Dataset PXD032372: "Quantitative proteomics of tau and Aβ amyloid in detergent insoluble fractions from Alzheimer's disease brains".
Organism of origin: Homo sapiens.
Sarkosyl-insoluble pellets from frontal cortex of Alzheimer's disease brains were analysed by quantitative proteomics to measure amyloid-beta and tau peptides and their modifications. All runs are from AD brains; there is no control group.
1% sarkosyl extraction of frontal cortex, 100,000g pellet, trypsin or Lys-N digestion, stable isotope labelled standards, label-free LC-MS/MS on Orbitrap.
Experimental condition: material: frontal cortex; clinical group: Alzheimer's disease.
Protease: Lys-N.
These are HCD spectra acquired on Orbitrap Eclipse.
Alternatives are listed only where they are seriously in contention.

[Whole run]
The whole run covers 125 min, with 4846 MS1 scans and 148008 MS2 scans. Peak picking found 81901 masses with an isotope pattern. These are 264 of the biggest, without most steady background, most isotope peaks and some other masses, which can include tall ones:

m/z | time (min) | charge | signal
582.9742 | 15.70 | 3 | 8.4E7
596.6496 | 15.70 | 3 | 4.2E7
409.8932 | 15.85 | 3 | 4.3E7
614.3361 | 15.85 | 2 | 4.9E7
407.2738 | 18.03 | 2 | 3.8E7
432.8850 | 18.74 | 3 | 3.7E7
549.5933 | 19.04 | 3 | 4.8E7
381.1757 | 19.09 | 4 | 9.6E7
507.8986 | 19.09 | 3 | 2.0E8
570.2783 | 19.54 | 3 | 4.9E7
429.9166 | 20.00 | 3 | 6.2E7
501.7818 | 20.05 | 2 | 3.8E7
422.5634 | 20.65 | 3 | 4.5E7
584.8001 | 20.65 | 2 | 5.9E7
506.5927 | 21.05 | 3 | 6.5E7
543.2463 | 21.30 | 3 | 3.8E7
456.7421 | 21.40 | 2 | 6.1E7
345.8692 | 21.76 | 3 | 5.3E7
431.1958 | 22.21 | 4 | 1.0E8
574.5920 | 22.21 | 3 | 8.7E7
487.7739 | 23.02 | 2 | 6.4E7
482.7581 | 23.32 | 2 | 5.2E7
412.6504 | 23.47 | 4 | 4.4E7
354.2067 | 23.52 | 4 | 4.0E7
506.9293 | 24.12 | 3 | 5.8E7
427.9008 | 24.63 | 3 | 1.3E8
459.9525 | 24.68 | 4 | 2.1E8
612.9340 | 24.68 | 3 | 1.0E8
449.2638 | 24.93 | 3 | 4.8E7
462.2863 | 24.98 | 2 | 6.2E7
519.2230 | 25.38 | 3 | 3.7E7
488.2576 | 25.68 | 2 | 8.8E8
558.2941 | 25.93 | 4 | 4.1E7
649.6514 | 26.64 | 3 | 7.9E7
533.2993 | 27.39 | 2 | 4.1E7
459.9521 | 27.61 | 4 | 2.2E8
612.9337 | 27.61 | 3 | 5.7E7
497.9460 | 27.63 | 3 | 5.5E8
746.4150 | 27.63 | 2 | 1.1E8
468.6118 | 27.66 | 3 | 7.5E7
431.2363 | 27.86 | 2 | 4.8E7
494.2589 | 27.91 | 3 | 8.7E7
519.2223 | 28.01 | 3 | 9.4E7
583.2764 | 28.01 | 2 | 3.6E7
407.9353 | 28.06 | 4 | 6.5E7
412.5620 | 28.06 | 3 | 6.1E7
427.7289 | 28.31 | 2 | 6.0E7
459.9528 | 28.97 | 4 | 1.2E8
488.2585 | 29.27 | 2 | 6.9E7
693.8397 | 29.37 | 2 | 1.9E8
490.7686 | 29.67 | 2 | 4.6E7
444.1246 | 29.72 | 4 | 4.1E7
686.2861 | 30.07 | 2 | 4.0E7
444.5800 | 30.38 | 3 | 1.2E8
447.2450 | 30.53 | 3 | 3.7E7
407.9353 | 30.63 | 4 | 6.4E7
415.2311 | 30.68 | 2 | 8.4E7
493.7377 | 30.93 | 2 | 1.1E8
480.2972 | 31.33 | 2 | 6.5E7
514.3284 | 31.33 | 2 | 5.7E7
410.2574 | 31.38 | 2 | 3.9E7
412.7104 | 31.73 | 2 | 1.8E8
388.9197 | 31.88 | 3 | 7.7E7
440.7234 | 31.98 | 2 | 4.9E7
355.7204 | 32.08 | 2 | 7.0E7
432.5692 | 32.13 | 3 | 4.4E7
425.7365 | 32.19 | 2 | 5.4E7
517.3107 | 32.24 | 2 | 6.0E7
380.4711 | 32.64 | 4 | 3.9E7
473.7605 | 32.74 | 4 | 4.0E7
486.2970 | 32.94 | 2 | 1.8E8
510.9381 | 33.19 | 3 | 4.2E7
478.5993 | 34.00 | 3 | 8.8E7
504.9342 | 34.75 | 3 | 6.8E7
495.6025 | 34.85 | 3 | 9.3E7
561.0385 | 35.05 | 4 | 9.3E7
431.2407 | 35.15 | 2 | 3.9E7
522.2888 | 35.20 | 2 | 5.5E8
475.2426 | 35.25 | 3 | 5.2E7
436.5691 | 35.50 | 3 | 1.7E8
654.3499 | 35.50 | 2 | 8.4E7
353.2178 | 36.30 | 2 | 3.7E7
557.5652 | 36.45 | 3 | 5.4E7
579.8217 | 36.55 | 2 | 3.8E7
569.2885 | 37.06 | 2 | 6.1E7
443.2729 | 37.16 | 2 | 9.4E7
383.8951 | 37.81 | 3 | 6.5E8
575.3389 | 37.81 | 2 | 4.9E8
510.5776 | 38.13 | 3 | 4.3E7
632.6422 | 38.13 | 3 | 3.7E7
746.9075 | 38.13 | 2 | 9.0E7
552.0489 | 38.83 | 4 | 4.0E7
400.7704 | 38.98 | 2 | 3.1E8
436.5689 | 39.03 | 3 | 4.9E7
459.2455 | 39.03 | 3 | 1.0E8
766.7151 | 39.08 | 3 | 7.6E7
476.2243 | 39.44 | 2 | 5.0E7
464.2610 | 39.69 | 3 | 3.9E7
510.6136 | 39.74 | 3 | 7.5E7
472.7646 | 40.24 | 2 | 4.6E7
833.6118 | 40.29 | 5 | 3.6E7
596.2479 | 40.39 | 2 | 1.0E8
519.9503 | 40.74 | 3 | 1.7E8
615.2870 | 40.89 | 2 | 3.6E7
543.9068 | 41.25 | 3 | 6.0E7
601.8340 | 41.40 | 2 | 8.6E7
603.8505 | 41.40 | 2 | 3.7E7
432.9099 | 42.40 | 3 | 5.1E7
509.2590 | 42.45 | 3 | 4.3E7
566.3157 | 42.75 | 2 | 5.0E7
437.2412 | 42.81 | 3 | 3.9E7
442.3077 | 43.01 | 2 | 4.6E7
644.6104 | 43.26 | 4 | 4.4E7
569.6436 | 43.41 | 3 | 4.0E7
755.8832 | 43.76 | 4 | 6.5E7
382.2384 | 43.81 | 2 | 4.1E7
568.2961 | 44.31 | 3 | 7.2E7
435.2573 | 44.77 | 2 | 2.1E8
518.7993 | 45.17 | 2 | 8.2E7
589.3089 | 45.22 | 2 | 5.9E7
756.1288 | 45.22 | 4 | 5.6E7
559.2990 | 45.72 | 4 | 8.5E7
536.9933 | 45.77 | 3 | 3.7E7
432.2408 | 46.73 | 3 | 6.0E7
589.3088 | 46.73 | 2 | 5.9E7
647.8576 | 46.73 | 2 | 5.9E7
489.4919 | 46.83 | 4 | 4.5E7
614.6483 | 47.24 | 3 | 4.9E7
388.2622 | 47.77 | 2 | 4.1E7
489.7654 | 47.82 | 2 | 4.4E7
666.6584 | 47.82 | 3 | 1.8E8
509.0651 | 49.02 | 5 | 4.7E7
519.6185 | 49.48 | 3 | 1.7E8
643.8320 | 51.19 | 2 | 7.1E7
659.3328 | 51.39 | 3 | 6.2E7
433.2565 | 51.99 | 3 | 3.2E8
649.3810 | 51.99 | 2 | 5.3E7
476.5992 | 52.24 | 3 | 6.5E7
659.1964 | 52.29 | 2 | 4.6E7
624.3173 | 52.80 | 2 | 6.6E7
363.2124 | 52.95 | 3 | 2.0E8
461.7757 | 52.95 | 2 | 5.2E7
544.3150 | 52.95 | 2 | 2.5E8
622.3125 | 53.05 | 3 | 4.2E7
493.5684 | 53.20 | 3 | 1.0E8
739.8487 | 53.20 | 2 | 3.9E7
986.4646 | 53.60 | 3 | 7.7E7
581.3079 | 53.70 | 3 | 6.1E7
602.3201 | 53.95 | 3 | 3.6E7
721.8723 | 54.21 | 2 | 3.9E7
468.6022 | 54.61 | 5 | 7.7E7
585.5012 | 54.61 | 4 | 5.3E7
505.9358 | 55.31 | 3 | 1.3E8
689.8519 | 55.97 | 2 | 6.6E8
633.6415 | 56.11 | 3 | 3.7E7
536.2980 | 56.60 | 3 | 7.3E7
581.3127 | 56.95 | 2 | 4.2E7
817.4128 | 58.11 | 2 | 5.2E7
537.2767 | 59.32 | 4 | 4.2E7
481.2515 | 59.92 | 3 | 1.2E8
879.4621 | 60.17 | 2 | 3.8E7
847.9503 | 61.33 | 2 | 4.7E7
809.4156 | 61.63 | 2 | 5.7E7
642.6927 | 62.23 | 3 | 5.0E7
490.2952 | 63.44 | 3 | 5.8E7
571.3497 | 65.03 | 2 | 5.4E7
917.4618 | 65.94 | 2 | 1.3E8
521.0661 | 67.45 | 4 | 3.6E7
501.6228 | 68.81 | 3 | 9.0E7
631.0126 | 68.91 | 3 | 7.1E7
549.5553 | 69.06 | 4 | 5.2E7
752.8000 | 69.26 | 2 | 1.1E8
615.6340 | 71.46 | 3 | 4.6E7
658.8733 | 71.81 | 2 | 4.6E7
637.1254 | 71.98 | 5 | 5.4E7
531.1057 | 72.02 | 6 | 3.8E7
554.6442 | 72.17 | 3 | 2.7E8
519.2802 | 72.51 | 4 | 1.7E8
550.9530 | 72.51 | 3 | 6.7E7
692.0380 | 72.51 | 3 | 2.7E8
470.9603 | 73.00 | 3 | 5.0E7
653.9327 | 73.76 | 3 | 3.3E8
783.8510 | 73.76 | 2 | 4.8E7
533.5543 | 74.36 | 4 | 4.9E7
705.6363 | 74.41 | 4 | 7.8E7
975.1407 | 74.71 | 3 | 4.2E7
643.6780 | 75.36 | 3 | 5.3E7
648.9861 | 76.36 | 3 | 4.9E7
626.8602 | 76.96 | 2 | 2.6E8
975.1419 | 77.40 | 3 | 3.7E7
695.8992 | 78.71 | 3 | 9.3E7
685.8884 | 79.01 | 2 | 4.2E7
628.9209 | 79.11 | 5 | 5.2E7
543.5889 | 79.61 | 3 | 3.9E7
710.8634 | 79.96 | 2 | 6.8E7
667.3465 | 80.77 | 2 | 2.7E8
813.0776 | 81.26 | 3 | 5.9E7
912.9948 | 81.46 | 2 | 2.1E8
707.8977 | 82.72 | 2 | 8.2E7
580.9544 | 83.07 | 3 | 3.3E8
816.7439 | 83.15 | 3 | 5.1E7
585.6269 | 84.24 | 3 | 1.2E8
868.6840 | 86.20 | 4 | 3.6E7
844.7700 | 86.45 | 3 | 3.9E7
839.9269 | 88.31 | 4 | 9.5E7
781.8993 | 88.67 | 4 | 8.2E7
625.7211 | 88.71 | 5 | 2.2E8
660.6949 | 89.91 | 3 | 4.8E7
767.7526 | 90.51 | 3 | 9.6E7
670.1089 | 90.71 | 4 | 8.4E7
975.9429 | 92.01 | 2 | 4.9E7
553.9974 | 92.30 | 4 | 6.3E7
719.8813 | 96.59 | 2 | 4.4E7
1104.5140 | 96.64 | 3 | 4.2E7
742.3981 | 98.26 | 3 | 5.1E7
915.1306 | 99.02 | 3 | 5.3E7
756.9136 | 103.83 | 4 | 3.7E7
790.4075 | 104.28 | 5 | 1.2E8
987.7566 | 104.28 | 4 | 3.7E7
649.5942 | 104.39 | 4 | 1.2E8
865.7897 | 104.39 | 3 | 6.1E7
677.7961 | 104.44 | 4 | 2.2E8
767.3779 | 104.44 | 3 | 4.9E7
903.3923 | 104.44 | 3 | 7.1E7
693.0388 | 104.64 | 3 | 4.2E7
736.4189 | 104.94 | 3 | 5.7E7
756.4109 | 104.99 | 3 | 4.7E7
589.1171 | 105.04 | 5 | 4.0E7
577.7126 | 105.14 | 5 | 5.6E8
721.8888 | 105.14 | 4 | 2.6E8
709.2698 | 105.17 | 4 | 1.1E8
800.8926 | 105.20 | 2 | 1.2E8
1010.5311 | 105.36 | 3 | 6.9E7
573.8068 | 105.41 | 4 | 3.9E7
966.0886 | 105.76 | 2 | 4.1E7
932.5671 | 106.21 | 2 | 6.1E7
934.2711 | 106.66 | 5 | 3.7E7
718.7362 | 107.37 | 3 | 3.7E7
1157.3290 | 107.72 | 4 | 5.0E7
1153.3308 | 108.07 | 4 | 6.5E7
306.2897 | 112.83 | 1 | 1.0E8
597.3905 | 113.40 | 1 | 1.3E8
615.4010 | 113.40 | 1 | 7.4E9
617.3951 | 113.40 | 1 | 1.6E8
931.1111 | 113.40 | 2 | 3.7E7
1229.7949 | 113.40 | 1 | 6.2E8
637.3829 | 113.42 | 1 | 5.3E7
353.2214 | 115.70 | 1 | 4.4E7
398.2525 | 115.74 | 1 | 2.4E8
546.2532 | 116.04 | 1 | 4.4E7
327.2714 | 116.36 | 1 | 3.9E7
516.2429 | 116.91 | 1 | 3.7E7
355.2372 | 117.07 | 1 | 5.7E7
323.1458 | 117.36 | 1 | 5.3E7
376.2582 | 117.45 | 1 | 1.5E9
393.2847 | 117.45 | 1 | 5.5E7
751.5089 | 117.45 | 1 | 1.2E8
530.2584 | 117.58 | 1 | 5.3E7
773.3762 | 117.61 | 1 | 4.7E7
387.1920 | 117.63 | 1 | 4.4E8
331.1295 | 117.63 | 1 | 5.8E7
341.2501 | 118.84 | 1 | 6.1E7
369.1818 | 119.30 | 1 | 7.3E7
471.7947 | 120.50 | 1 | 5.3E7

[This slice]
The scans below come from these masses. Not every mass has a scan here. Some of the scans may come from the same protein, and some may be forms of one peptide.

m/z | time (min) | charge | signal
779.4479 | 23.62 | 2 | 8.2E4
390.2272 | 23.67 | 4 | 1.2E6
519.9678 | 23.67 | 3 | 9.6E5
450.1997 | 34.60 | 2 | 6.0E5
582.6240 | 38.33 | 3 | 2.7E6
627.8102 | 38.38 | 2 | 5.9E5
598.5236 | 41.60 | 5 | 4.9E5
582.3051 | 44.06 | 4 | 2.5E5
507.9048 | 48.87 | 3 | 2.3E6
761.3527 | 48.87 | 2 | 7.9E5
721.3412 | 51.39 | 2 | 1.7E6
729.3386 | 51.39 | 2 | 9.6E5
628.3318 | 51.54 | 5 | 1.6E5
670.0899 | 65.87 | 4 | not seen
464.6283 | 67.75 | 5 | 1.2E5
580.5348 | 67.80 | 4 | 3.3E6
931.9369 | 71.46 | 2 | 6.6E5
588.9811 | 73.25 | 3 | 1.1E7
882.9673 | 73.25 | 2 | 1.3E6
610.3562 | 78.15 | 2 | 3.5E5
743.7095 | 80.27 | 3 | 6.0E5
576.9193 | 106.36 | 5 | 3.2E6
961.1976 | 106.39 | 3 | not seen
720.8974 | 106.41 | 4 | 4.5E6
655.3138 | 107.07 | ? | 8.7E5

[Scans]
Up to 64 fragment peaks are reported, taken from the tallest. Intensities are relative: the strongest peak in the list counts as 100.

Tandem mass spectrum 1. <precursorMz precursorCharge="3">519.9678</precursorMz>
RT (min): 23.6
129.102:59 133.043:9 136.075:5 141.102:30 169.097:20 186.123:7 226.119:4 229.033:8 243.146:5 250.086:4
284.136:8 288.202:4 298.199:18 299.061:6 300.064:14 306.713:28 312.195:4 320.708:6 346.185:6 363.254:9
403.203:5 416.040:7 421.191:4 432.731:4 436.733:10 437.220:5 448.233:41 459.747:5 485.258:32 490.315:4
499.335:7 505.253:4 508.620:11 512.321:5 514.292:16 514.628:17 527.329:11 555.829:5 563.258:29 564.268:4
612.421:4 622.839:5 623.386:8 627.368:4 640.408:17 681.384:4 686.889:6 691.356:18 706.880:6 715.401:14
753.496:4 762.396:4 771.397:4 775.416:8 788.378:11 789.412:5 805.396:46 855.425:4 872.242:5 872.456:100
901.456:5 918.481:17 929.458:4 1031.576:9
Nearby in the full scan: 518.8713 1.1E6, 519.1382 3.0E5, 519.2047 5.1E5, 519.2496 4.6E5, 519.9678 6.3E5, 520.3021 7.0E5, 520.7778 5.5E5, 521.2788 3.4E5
Match: KGKNVLINKDIRC(cam) [99%]
Protein: Calreticulin (CALR, P27797)
Fragment assignments:
448.233 → y(3)
563.258 → y(4)
691.356 → y(5)
346.185 → y(5)²⁺
805.396 → y(6)
403.203 → y(6)²⁺
918.481 → y(7)
459.747 → y(7)²⁺
1031.576 → y(8)
622.839 → y(10)²⁺
686.889 → y(11)²⁺
715.401 → y(12)²⁺
186.123 → b(2)
527.329 → b(5)
640.408 → b(6)
320.708 → b(6)²⁺
753.496 → b(7)
555.829 → b(10)²⁺
788.378 → y(6)-NH3
901.456 → y(7)-NH3
706.880 → y(12)-NH3²⁺
169.097 → b(2)-NH3
623.386 → b(6)-NH3
312.195 → b(6)-NH3²⁺
499.335 → a(5)
612.421 → a(6)
514.292 → precursor-NH3³⁺
243.146 → KN internal
133.043 → immonium C(cam)
514.628 → precursor-NH3³⁺ 13C

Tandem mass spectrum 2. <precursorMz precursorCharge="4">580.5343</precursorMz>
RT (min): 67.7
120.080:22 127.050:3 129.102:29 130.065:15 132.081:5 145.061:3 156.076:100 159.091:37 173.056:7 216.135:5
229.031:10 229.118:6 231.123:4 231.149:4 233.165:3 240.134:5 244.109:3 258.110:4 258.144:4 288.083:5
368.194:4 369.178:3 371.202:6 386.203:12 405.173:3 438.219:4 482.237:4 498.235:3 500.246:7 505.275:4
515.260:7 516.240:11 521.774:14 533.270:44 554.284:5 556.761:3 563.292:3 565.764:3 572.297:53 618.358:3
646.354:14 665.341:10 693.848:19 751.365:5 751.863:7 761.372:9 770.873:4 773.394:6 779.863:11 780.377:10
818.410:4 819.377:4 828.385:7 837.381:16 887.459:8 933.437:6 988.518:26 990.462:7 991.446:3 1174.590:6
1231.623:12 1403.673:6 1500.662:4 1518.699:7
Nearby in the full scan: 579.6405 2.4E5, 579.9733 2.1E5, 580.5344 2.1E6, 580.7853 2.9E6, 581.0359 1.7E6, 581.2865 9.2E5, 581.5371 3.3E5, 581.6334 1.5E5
Match: KEQFLDGDGWTSRWIESKH [99%]
Protein: Calreticulin (CALR, P27797)
Fragment assignments:
156.076 → y(1)
371.202 → y(3)
500.246 → y(4)
521.774 → y(8)²⁺
572.297 → y(9)²⁺
665.341 → y(10)²⁺
693.848 → y(11)²⁺
751.365 → y(12)²⁺
779.863 → y(13)²⁺
837.381 → y(14)²⁺
258.144 → b(2)
386.203 → b(3)
533.270 → b(4)
646.354 → b(5)
761.372 → b(6)
818.410 → b(7)
933.437 → b(8)
990.462 → b(9)
482.237 → y(4)-H2O
563.292 → y(9)-H2O²⁺
770.873 → y(13)-H2O²⁺
828.385 → y(14)-H2O²⁺
240.134 → b(2)-H2O
368.194 → b(3)-H2O
369.178 → b(3)-NH3
515.260 → b(4)-H2O
516.240 → b(4)-NH3
751.863 → b(13)-H2O²⁺
505.275 → a(4)
618.358 → a(5)
145.061 → DG-CO internal
173.056 → DG internal
216.135 → SK internal
229.118 → LD internal
244.109 → GW internal
258.110 → EQ internal
288.083 → DGD internal
405.173 → EQF internal
120.080 → immonium F
159.091 → immonium W

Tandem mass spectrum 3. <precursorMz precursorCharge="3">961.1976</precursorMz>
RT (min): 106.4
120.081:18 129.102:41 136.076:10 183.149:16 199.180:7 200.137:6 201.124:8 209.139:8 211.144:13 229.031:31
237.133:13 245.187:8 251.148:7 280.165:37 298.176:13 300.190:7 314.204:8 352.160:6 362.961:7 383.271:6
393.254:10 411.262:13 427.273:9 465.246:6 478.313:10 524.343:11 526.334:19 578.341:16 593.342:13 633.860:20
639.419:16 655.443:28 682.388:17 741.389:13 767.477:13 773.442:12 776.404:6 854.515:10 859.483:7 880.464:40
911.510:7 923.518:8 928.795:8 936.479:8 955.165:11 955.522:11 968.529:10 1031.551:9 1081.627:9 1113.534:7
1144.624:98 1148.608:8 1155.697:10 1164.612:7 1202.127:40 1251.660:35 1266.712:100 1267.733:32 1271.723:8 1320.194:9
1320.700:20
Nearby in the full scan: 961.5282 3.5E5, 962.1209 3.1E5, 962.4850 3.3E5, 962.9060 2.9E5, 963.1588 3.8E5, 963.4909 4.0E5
Match: KLHVDPENFRLLGNVLVC(cam)VLARNFG as its M+1 isotope [90%]
Protein: Hemoglobin subunit delta (HBD, P02042) (or a close relative)
Fragment assignments:
936.479 → y(8)
1148.608 → y(10)
1144.624 → y(20)²⁺
1202.127 → y(21)²⁺
1251.660 → y(22)²⁺
1320.194 → y(23)²⁺
880.464 → y(23)³⁺
478.313 → b(4)
593.342 → b(5)
923.518 → b(16)²⁺
352.160 → HVD internal
465.246 → LHVD internal
120.081 → immonium F
1320.700 → y(23)²⁺ 13C

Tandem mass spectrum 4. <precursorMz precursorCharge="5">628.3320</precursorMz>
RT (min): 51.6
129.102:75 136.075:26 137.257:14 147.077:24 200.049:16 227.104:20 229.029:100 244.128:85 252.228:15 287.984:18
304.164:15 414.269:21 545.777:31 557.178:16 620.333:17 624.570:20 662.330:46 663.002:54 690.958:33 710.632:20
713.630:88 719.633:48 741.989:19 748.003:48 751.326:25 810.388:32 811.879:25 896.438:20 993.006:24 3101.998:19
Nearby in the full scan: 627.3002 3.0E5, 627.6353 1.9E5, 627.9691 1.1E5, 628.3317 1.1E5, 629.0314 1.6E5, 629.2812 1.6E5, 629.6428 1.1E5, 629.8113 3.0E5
Match: no peptide assigned

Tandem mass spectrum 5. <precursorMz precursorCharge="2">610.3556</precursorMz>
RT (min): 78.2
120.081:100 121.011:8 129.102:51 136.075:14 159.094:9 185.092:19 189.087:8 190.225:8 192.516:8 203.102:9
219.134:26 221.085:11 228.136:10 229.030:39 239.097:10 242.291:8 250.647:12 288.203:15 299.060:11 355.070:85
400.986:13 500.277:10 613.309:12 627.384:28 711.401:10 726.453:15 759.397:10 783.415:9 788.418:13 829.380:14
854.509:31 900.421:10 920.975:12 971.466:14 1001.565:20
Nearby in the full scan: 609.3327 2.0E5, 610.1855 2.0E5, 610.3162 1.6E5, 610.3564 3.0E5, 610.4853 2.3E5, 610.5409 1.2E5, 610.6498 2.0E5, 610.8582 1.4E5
Match: KGQTLVVQFTV [90%]
Protein: Calreticulin (CALR, P27797)
Fragment assignments:
219.134 → y(2)
627.384 → b(6)
726.453 → b(7)
854.509 → b(8)
1001.565 → b(9)
120.081 → immonium F

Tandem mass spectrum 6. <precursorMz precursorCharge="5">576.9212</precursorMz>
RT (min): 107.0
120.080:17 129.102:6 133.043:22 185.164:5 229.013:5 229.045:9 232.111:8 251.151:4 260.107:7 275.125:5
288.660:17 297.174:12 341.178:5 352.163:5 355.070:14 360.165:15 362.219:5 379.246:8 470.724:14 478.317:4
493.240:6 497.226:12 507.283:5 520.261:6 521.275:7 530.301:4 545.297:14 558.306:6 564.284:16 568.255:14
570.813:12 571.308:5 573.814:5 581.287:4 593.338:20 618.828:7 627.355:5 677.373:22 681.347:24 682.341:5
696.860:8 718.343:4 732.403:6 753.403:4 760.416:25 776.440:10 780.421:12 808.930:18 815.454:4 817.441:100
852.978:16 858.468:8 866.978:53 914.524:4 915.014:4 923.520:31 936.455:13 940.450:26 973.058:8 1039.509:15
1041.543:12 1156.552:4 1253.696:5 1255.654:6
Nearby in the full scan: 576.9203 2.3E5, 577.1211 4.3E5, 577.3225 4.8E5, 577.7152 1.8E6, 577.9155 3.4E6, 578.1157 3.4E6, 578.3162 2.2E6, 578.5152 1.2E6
Match: KLHVDPENFRLLGNVLVC(cam)VLARNFG [99%]
Protein: Hemoglobin subunit delta (HBD, P02042) (or a close relative)
Fragment assignments:
564.284 → y(5)
677.373 → y(6)
776.440 → y(7)
379.246 → b(3)
478.317 → b(4)
593.338 → b(5)
297.174 → b(5)²⁺
618.828 → b(10)²⁺
760.416 → b(13)²⁺
507.283 → b(13)³⁺
817.441 → b(14)²⁺
545.297 → b(14)³⁺
866.978 → b(15)²⁺
923.520 → b(16)²⁺
973.058 → b(17)²⁺
362.219 → b(3)-NH3
288.660 → b(5)-NH3²⁺
808.930 → b(14)-NH3²⁺
858.468 → b(15)-NH3²⁺
914.524 → b(16)-H2O²⁺
915.014 → b(16)-NH3²⁺
232.111 → VC(cam)-CO internal
251.151 → LH internal
260.107 → VC(cam) internal
352.163 → HVD internal
120.080 → immonium F
133.043 → immonium C(cam)

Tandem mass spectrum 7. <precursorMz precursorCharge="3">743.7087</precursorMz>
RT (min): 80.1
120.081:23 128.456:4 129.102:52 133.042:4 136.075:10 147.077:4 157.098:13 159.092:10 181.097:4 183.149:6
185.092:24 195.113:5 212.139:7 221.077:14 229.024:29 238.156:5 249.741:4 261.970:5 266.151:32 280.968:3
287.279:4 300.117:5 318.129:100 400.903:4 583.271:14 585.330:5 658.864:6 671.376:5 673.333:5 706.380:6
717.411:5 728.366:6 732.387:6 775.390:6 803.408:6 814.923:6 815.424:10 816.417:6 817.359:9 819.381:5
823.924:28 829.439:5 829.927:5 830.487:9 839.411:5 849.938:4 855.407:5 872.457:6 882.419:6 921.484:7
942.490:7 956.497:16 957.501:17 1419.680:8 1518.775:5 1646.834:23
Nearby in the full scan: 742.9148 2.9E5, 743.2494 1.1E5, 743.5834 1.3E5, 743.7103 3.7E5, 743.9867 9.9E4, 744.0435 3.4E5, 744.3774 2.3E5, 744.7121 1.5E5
Match: KVWFRIPNQFQSDPPAPSD [90%]
Protein: Heme-binding protein 1 (HEBP1, Q9NRV9)
Fragment assignments:
221.077 → y(2)
318.129 → y(3)
583.271 → y(6)
717.411 → b(5)
585.330 → b(9)²⁺
658.864 → b(10)²⁺
1646.834 → b(13)
823.924 → b(13)²⁺
872.457 → b(14)²⁺
956.497 → b(16)²⁺
300.117 → y(3)-H2O
814.923 → b(13)-H2O²⁺
157.098 → PS-CO internal
185.092 → PS internal
195.113 → PP internal
266.151 → PPA internal
120.081 → immonium F
159.092 → immonium W
815.424 → b(13)-H2O²⁺ 13C

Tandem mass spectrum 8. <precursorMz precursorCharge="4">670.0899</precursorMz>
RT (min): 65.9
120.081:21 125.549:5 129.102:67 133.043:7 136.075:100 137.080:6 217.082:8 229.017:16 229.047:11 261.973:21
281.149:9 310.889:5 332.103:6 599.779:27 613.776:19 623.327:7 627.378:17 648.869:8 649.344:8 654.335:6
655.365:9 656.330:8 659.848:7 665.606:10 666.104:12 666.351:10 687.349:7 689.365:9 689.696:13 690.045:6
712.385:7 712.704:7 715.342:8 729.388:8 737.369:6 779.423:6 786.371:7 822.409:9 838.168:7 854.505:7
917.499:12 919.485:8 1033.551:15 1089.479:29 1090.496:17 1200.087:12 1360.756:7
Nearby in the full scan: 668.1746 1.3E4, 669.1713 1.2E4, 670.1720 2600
Match: KGQTLVVQFTVKHEQNIDC(cam)GGGYV [60%]; anything else [40%]
Protein: Calreticulin (CALR, P27797), if the peptide is right
Fragment assignments:
281.149 → y(2)
627.378 → b(6)
854.505 → b(8)
919.485 → b(16)²⁺
1033.551 → b(18)²⁺
689.365 → b(18)³⁺
120.081 → immonium F
133.043 → immonium C(cam)
136.075 → immonium Y
137.080 → immonium Y 13C
689.696 → b(18)³⁺ 13C

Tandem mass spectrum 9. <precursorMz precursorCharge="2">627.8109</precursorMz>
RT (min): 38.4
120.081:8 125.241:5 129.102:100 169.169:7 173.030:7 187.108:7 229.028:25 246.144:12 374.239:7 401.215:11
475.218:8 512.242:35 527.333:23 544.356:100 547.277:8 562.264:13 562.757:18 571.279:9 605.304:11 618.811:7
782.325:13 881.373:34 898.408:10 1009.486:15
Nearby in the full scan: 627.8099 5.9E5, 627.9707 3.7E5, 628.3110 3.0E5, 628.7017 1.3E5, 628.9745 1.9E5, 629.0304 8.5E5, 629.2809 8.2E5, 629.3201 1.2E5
Match: KGSSDFC(cam)VKNI [99%]
Protein: Adenosylhomocysteinase 3 (AHCYL2, Q96HN2)
Fragment assignments:
246.144 → y(2)
374.239 → y(3)
475.218 → b(5)
782.325 → b(7)
881.373 → b(8)
1009.486 → b(9)
562.264 → b(10)²⁺
618.811 → precursor-H2O²⁺
120.081 → immonium F

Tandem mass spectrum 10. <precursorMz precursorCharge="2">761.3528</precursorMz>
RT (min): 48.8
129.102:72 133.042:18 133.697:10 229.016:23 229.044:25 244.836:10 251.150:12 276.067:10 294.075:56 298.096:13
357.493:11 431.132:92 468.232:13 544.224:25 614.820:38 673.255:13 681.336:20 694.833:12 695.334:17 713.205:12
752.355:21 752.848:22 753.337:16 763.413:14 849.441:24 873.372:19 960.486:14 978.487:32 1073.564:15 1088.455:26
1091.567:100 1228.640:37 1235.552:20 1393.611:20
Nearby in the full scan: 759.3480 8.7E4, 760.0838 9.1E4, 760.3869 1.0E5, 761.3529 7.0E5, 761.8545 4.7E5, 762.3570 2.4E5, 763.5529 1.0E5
Match: KGTFSQLSELHC(cam)D [99%]
Protein: Hemoglobin subunit delta (HBD, P02042) (or a close relative)
Fragment assignments:
294.075 → y(2)
431.132 → y(3)
544.224 → y(4)
673.255 → y(5)
873.372 → y(7)
1088.455 → y(9)
1235.552 → y(10)
1393.611 → y(12)
849.441 → b(8)
978.487 → b(9)
1091.567 → b(10)
1228.640 → b(11)
614.820 → b(11)²⁺
694.833 → b(12)²⁺
276.067 → y(2)-H2O
960.486 → b(9)-H2O
1073.564 → b(10)-H2O
752.355 → precursor-H2O²⁺
752.848 → precursor-NH3²⁺
251.150 → LH internal
298.096 → HC(cam) internal
133.042 → immonium C(cam)
695.334 → b(12)²⁺ 13C

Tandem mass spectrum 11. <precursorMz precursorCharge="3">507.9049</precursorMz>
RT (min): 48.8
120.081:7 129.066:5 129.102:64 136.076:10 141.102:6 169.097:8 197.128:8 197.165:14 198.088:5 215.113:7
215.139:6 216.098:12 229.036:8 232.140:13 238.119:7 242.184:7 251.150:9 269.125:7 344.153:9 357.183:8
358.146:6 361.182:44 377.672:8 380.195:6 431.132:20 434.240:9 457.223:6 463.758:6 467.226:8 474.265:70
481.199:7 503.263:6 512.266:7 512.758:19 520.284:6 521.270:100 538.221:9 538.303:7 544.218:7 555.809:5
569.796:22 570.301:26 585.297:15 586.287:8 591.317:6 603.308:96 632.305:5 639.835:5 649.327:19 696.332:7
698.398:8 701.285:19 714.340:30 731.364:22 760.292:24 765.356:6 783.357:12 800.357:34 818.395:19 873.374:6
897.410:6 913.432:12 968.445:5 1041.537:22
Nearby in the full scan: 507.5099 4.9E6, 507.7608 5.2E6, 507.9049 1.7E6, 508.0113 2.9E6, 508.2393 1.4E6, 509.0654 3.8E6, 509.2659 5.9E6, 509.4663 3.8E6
The same neutral mass as scan 10, at another charge and at about the same time. The peaks in common include scan 10's y(3), y(4) and y(7).
Match: KGTFSQLSELHC(cam)D [99%]
Protein: Hemoglobin subunit delta (HBD, P02042) (or a close relative)
Fragment assignments:
431.132 → y(3)
544.218 → y(4)
760.292 → y(6)
873.374 → y(7)
434.240 → b(4)
521.270 → b(5)
649.327 → b(6)
169.097 → b(2)-NH3
503.263 → b(5)-H2O
632.305 → b(6)-NH3
380.195 → ELH internal
467.226 → SELH internal
120.081 → immonium F
Probably mixed in: KIVYGHLDDPASQEIERG/4 at m/z 507.51, with y(2) 232.140, b(2) 242.184, y(3) 361.182, y(4) 474.265, y(5) 603.308, b(6) 698.398, y(6) 731.364, y(7) 818.395, b(9) 1041.537

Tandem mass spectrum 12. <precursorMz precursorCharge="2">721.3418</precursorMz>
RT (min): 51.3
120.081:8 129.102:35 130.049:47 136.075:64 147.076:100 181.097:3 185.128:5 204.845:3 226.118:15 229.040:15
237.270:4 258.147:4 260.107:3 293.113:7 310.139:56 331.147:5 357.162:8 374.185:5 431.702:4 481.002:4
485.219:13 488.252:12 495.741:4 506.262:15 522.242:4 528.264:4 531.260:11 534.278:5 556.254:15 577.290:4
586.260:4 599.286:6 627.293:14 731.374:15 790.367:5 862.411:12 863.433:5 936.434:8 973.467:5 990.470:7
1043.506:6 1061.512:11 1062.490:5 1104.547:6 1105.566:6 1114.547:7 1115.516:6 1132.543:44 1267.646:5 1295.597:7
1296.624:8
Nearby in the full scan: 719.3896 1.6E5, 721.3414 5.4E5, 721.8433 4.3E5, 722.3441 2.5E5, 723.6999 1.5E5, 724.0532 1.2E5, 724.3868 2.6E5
Match: KEFTPQMQAAYQ [99%]
Protein: Hemoglobin subunit delta (HBD, P02042) (or a close relative)
Fragment assignments:
147.076 → y(1)
310.139 → y(2)
936.434 → y(8)
258.147 → b(2)
506.262 → b(4)
731.374 → b(6)
862.411 → b(7)
431.702 → b(7)²⁺
990.470 → b(8)
495.741 → b(8)²⁺
1061.512 → b(9)
531.260 → b(9)²⁺
1132.543 → b(10)
1295.597 → b(11)
130.049 → y(1)-NH3
293.113 → y(2)-NH3
488.252 → b(4)-H2O
1043.506 → b(9)-H2O
522.242 → b(9)-H2O²⁺
1114.547 → b(10)-H2O
1115.516 → b(10)-NH3
1104.547 → a(10)
226.118 → PQ internal
260.107 → QM internal
357.162 → PQM internal
485.219 → PQMQ internal
556.254 → PQMQA internal
627.293 → PQMQAA internal
120.081 → immonium F
136.075 → immonium Y

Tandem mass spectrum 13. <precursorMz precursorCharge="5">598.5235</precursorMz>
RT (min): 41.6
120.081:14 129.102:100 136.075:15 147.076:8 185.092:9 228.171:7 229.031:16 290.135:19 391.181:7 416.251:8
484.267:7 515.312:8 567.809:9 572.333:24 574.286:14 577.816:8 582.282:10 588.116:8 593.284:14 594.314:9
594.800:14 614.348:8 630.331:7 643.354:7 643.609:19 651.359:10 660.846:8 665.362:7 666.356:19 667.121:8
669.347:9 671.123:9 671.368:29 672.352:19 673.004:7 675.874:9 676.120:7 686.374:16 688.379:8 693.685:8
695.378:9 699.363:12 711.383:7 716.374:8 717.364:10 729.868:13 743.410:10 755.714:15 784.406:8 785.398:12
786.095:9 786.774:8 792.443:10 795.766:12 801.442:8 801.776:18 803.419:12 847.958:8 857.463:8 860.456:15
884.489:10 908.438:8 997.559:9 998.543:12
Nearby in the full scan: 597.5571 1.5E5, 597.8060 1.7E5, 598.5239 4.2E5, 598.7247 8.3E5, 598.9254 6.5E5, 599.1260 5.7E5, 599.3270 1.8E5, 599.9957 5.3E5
Match: KVTSVGNPTIKPHSVPSHTLPSHPVTPSS [90%]
Protein: Rho guanine nucleotide exchange factor 7 (ARHGEF7, Q14155)
Fragment assignments:
290.135 → y(3)
391.181 → y(4)
908.438 → y(9)
630.331 → y(12)²⁺
228.171 → b(2)
416.251 → b(4)
515.312 → b(5)
572.333 → b(6)
686.374 → b(7)
884.489 → b(9)
997.559 → b(10)
801.442 → b(23)³⁺
669.347 → b(7)-NH3
801.776 → b(23)³⁺ 13C

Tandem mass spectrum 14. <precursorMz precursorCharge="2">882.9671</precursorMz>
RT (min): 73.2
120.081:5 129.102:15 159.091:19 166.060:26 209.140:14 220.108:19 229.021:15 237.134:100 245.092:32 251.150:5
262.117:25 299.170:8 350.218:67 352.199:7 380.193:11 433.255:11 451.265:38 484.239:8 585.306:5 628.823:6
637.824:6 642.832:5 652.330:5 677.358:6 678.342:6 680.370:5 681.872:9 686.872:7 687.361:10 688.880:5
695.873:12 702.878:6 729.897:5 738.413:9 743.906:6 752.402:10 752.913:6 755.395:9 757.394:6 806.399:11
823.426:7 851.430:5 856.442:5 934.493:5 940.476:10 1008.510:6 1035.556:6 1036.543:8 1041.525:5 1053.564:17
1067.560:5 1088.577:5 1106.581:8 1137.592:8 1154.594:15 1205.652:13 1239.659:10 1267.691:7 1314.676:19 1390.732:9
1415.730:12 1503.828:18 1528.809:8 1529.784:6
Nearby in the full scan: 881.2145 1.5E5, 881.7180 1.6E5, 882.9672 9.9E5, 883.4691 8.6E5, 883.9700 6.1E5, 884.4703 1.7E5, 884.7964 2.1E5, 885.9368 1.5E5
Match: VHLTPEEKTAVNALWG [99%]
Protein: Hemoglobin subunit delta (HBD, P02042) (or a close relative)
Fragment assignments:
262.117 → y(2)
1088.577 → y(10)
1314.676 → y(12)
1415.730 → y(13)
1528.809 → y(14)
237.134 → b(2)
350.218 → b(3)
451.265 → b(4)
677.358 → b(6)
806.399 → b(7)
934.493 → b(8)
1035.556 → b(9)
1106.581 → b(10)
1205.652 → b(11)
1390.732 → b(13)
695.873 → b(13)²⁺
1503.828 → b(14)
752.402 → b(14)²⁺
433.255 → b(4)-H2O
686.872 → b(13)-H2O²⁺
687.361 → b(13)-NH3²⁺
743.906 → b(14)-NH3²⁺
209.140 → a(2)
251.150 → HL internal
299.170 → NAL internal
352.199 → HLT internal
484.239 → PEEK internal
159.091 → immonium W

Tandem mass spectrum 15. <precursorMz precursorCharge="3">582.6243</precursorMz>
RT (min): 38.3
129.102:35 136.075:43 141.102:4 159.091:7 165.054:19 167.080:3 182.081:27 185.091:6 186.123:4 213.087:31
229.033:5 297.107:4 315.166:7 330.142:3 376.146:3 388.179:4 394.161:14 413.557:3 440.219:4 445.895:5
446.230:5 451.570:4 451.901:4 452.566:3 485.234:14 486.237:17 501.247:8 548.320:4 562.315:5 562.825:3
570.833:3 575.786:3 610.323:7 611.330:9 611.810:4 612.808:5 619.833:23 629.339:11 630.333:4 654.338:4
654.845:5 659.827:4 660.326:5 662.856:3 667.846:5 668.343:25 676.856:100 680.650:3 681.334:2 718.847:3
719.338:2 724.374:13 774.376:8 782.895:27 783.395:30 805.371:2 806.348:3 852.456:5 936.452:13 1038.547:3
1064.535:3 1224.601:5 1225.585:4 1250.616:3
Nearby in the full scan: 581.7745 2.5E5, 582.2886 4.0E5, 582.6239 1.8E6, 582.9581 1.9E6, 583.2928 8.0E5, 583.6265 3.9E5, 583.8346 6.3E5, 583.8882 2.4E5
Match: KGEWKPRQIDNPDY [99%]
Protein: Calreticulin (CALR, P27797)
Fragment assignments:
182.081 → y(1)
297.107 → y(2)
394.161 → y(3)
186.123 → b(2)
315.166 → b(3)
501.247 → b(4)
629.339 → b(5)
562.315 → b(9)²⁺
619.833 → b(10)²⁺
676.856 → b(11)²⁺
782.895 → b(13)²⁺
376.146 → y(3)-H2O
611.330 → b(5)-H2O
667.846 → b(11)-H2O²⁺
668.343 → b(11)-NH3²⁺
774.376 → b(13)-NH3²⁺
185.091 → PD-CO internal
213.087 → PD internal
724.374 → PRQIDN internal
136.075 → immonium Y
159.091 → immonium W
783.395 → b(13)²⁺ 13C

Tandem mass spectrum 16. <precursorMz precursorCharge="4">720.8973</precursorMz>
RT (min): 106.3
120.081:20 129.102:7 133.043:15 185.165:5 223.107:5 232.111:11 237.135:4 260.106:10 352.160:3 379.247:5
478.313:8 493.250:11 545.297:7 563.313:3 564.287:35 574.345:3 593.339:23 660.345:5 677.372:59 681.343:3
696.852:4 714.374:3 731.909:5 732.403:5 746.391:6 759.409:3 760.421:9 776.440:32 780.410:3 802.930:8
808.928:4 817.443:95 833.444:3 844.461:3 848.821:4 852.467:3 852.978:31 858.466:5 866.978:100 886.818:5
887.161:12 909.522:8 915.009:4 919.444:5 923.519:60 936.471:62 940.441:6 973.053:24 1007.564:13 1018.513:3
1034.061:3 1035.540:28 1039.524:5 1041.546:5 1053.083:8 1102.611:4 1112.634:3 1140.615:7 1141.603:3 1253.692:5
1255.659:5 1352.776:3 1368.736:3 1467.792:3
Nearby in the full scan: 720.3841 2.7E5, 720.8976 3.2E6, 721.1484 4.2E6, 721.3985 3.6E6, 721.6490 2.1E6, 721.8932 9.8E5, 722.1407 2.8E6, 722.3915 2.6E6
Same neutral mass as scan 6, at another charge. Recurring here: that scan's b(14)²⁺, b(14)³⁺, b(15)²⁺, b(16)²⁺, b(17)²⁺, y(5), y(6) and y(7).
Match: KLHVDPENFRLLGNVLVC(cam)VLARNFG [99%]
Protein: Hemoglobin subunit delta (HBD, P02042) (or a close relative)
Fragment assignments:
223.107 → y(2)
493.250 → y(4)
564.287 → y(5)
677.372 → y(6)
776.440 → y(7)
936.471 → y(8)
1035.540 → y(9)
379.247 → b(3)
478.313 → b(4)
593.339 → b(5)
731.909 → b(12)²⁺
760.421 → b(13)²⁺
817.443 → b(14)²⁺
545.297 → b(14)³⁺
866.978 → b(15)²⁺
923.519 → b(16)²⁺
973.053 → b(17)²⁺
1102.611 → b(19)²⁺
886.818 → b(23)³⁺
660.345 → y(6)-NH3
759.409 → y(7)-NH3
919.444 → y(8)-NH3
1018.513 → y(9)-NH3
808.928 → b(14)-NH3²⁺
858.466 → b(15)-NH3²⁺
915.009 → b(16)-NH3²⁺
232.111 → VC(cam)-CO internal
237.135 → HV internal
260.106 → VC(cam) internal
352.160 → HVD internal
120.081 → immonium F
133.043 → immonium C(cam)

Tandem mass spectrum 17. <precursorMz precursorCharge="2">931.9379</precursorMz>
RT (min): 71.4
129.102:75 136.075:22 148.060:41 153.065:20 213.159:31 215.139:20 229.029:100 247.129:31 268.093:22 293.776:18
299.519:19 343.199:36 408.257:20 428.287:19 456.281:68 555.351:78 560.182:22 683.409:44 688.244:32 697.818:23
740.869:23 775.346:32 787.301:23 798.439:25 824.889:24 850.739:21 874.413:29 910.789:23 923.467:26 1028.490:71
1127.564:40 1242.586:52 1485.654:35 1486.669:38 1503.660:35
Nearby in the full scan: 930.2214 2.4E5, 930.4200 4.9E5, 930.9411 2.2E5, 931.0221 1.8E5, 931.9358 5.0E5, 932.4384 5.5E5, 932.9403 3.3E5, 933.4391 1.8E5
Match: KDVIVQDDDVDC(cam)TLVE [99%]
Protein: Protein kinase C gamma type (PRKCG, P05129)
Fragment assignments:
148.060 → y(1)
247.129 → y(2)
343.199 → b(3)
456.281 → b(4)
555.351 → b(5)
683.409 → b(6)
798.439 → b(7)
1028.490 → b(9)
1127.564 → b(10)
1242.586 → b(11)
1503.660 → b(13)
1485.654 → b(13)-H2O
428.287 → a(4)
213.159 → VI internal
215.139 → TL internal
1486.669 → b(13)-H2O 13C

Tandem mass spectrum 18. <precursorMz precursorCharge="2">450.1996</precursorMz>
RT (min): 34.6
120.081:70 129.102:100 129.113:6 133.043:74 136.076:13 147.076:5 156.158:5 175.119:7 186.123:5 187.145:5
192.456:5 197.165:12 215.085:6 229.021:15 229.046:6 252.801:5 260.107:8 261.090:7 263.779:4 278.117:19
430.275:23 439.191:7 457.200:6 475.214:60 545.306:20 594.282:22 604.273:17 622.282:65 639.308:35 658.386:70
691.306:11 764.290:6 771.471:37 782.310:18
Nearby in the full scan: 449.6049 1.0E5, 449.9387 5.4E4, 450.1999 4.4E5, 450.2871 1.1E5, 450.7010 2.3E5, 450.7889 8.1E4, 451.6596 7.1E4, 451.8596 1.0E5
Match: KGSSDFC(cam)V [98%]
Protein: Adenosylhomocysteinase 3 (AHCYL2, Q96HN2)
Fragment assignments:
278.117 → y(2)
186.123 → b(2)
475.214 → b(5)
622.282 → b(6)
782.310 → b(7)
260.107 → y(2)-H2O
457.200 → b(5)-H2O
604.273 → b(6)-H2O
120.081 → immonium F
133.043 → immonium C(cam)

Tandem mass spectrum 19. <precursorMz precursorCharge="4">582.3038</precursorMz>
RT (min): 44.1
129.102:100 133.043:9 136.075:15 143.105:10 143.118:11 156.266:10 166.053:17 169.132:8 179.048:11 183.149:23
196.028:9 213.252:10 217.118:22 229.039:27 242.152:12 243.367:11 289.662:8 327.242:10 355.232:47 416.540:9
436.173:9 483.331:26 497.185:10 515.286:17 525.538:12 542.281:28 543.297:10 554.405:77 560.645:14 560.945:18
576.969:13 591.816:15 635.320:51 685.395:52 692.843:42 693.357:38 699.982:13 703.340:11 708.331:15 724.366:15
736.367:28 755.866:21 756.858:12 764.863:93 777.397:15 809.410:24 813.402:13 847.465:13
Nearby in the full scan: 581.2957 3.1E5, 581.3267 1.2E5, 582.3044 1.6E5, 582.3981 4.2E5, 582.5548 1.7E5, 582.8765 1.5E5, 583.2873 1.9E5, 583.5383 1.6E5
Match: KVTADIGLGSDSVC(cam)ARPSSHRI [90%]
Protein: Rho guanine nucleotide exchange factor 7 (ARHGEF7, Q14155)
Fragment assignments:
542.281 → y(9)²⁺
591.816 → y(10)²⁺
635.320 → y(11)²⁺
692.843 → y(12)²⁺
736.367 → y(13)²⁺
764.863 → y(14)²⁺
515.286 → b(5)
685.395 → b(7)
755.866 → y(14)-H2O²⁺
693.357 → b(14)-H2O²⁺
133.043 → immonium C(cam)

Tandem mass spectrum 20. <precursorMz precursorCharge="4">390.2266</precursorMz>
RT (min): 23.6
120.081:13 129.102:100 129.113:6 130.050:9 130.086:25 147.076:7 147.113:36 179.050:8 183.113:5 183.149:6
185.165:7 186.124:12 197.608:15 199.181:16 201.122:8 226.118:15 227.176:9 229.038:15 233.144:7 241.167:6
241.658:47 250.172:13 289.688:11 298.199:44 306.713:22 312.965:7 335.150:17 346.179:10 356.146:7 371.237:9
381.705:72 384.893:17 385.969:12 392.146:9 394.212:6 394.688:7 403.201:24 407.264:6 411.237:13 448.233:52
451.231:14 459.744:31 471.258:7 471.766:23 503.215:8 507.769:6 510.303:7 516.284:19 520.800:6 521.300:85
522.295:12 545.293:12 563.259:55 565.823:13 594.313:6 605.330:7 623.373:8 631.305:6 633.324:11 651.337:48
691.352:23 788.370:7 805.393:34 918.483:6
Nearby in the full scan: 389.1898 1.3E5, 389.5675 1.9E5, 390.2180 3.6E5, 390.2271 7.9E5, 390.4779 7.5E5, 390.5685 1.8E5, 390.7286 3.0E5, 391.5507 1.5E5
Same neutral mass as scan 1, at another charge and at about the same time. The peaks in common include scan 1's y(3), y(4), y(5), y(5)²⁺, y(6), y(6)²⁺, y(7) and y(7)²⁺.
Match: KGKNVLINKDIRC(cam) [99%]
Protein: Calreticulin (CALR, P27797)
Fragment assignments:
179.050 → y(1)
335.150 → y(2)
448.233 → y(3)
563.259 → y(4)
691.352 → y(5)
346.179 → y(5)²⁺
805.393 → y(6)
403.201 → y(6)²⁺
918.483 → y(7)
459.744 → y(7)²⁺
516.284 → y(8)²⁺
565.823 → y(9)²⁺
186.124 → b(2)
788.370 → y(6)-NH3
394.688 → y(6)-NH3²⁺
451.231 → y(7)-NH3²⁺
507.769 → y(8)-NH3²⁺
411.237 → b(4)-NH3
510.303 → b(5)-NH3
385.969 → precursor-NH3⁴⁺
471.258 → INKD internal
129.113 → immonium R

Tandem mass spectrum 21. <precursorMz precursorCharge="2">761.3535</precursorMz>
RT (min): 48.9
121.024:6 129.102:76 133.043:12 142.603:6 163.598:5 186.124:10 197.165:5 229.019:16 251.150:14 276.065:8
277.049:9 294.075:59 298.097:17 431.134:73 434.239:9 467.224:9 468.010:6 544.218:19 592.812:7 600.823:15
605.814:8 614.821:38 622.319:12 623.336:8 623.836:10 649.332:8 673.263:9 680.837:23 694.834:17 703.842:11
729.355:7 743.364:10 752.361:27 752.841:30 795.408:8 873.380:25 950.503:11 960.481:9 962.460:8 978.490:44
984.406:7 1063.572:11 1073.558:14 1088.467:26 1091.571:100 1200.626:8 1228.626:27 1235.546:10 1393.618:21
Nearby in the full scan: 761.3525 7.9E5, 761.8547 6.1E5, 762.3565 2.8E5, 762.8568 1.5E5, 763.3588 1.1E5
The same neutral mass as scan 11, at another charge and at about the same time. Recurring here: scan 11's b(4), b(6), y(3), y(4) and y(7).
Match: KGTFSQLSELHC(cam)D [99%]
Protein: Hemoglobin subunit delta (HBD, P02042) (or a close relative)
Fragment assignments:
294.075 → y(2)
431.134 → y(3)
544.218 → y(4)
673.263 → y(5)
873.380 → y(7)
1088.467 → y(9)
1235.546 → y(10)
1393.618 → y(12)
186.124 → b(2)
434.239 → b(4)
649.332 → b(6)
978.490 → b(9)
1091.571 → b(10)
1228.626 → b(11)
614.821 → b(11)²⁺
694.834 → b(12)²⁺
276.065 → y(2)-H2O
984.406 → y(8)-NH3
960.481 → b(9)-H2O
1073.558 → b(10)-H2O
605.814 → b(11)-H2O²⁺
1063.572 → a(10)
752.841 → precursor-NH3²⁺
251.150 → LH internal
298.097 → HC(cam) internal
467.224 → SELH internal
133.043 → immonium C(cam)

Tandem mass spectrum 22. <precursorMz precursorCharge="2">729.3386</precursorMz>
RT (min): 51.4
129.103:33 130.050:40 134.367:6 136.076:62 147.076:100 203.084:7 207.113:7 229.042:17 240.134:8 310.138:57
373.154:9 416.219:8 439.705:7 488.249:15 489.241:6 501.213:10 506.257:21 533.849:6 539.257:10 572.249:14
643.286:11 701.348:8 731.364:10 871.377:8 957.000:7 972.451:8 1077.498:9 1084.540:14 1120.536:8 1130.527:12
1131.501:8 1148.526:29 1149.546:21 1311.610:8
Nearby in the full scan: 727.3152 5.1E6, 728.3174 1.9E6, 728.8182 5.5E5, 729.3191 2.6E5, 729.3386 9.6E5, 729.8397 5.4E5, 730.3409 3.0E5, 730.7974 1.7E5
Compared with scan 12, this peptide measures about 15.99 Da heavier. Recurring here: that scan's b(4), b(6), y(1) and y(2). Moved by the same mass, divided by the ion's charge: scan 12's b(7)²⁺ to 439.705, b(9) to 1077.498, b(9)²⁺ to 539.257, b(10) to 1148.526, b(11) to 1311.610.
Match: KEFTPQM(ox)QAAYQ [99%]
Protein: Hemoglobin subunit delta (HBD, P02042) (or a close relative)
Fragment assignments:
147.076 → y(1)
310.138 → y(2)
506.257 → b(4)
731.364 → b(6)
439.705 → b(7)²⁺
1077.498 → b(9)
539.257 → b(9)²⁺
1148.526 → b(10)
1311.610 → b(11)
130.050 → y(1)-NH3
240.134 → b(2)-H2O
488.249 → b(4)-H2O
1084.540 → b(10)-CH4SO
1130.527 → b(10)-H2O
1131.501 → b(10)-NH3
1120.536 → a(10)
373.154 → PQM(ox) internal
501.213 → PQM(ox)Q internal
572.249 → PQM(ox)QA internal
643.286 → PQM(ox)QAA internal
136.076 → immonium Y

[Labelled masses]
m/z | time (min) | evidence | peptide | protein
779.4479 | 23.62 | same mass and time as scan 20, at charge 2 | KGKNVLINKDIRC(cam) | CALR
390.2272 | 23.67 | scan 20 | KGKNVLINKDIRC(cam) | CALR
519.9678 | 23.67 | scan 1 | KGKNVLINKDIRC(cam) | CALR
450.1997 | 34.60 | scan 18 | KGSSDFC(cam)V | AHCYL2
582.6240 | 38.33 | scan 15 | KGEWKPRQIDNPDY | CALR
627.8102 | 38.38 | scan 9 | KGSSDFC(cam)VKNI | AHCYL2
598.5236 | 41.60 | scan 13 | KVTSVGNPTIKPHSVPSHTLPSHPVTPSS | ARHGEF7
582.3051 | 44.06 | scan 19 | KVTADIGLGSDSVC(cam)ARPSSHRI | ARHGEF7
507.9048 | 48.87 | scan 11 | KGTFSQLSELHC(cam)D | HBD (or a close relative)
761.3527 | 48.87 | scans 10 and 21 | KGTFSQLSELHC(cam)D | HBD (or a close relative)
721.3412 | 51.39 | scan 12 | KEFTPQMQAAYQ | HBD (or a close relative)
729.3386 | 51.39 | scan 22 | KEFTPQM(ox)QAAYQ | HBD (or a close relative)
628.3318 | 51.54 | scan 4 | no label | -
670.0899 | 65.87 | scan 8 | KGQTLVVQFTVKHEQNIDC(cam)GGGYV (uncertain) | CALR, if the peptide is right
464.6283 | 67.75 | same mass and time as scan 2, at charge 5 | KEQFLDGDGWTSRWIESKH | CALR
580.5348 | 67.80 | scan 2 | KEQFLDGDGWTSRWIESKH | CALR
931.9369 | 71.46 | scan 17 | KDVIVQDDDVDC(cam)TLVE | PRKCG
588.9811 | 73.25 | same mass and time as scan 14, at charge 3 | VHLTPEEKTAVNALWG | HBD (or a close relative)
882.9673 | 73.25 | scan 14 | VHLTPEEKTAVNALWG | HBD (or a close relative)
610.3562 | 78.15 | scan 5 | KGQTLVVQFTV | CALR
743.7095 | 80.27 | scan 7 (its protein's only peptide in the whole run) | KVWFRIPNQFQSDPPAPSD | HEBP1 (rests on one peptide)
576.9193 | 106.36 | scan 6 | KLHVDPENFRLLGNVLVC(cam)VLARNFG | HBD (or a close relative)
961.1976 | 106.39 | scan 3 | KLHVDPENFRLLGNVLVC(cam)VLARNFG as its M+1 isotope | HBD (or a close relative)
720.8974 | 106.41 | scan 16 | KLHVDPENFRLLGNVLVC(cam)VLARNFG | HBD (or a close relative)
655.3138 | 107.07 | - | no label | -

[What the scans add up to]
- Scans 1, 2, 5, 15 and 20: 4 peptides of Calreticulin (CALR, P27797). These scans cover residues 24-42, 87-97, 151-163 and 272-285 of its 417 residues. Scan 8 may belong here too.
- Scans 3, 6, 10, 11, 12, 14, 16, 21 and 22: 4 peptides of Hemoglobin subunit delta (HBD, P02042). These scans cover residues 2-17 and 83-132 of its 147 residues.
- Scans 9 and 18: 2 peptides of Adenosylhomocysteinase 3 (AHCYL2, Q96HN2). These scans cover residues 181-191 of its 611 residues.
- Scans 13 and 19: 2 peptides of Rho guanine nucleotide exchange factor 7 (ARHGEF7, Q14155). These scans cover residues 130-151 and 578-606 of its 803 residues.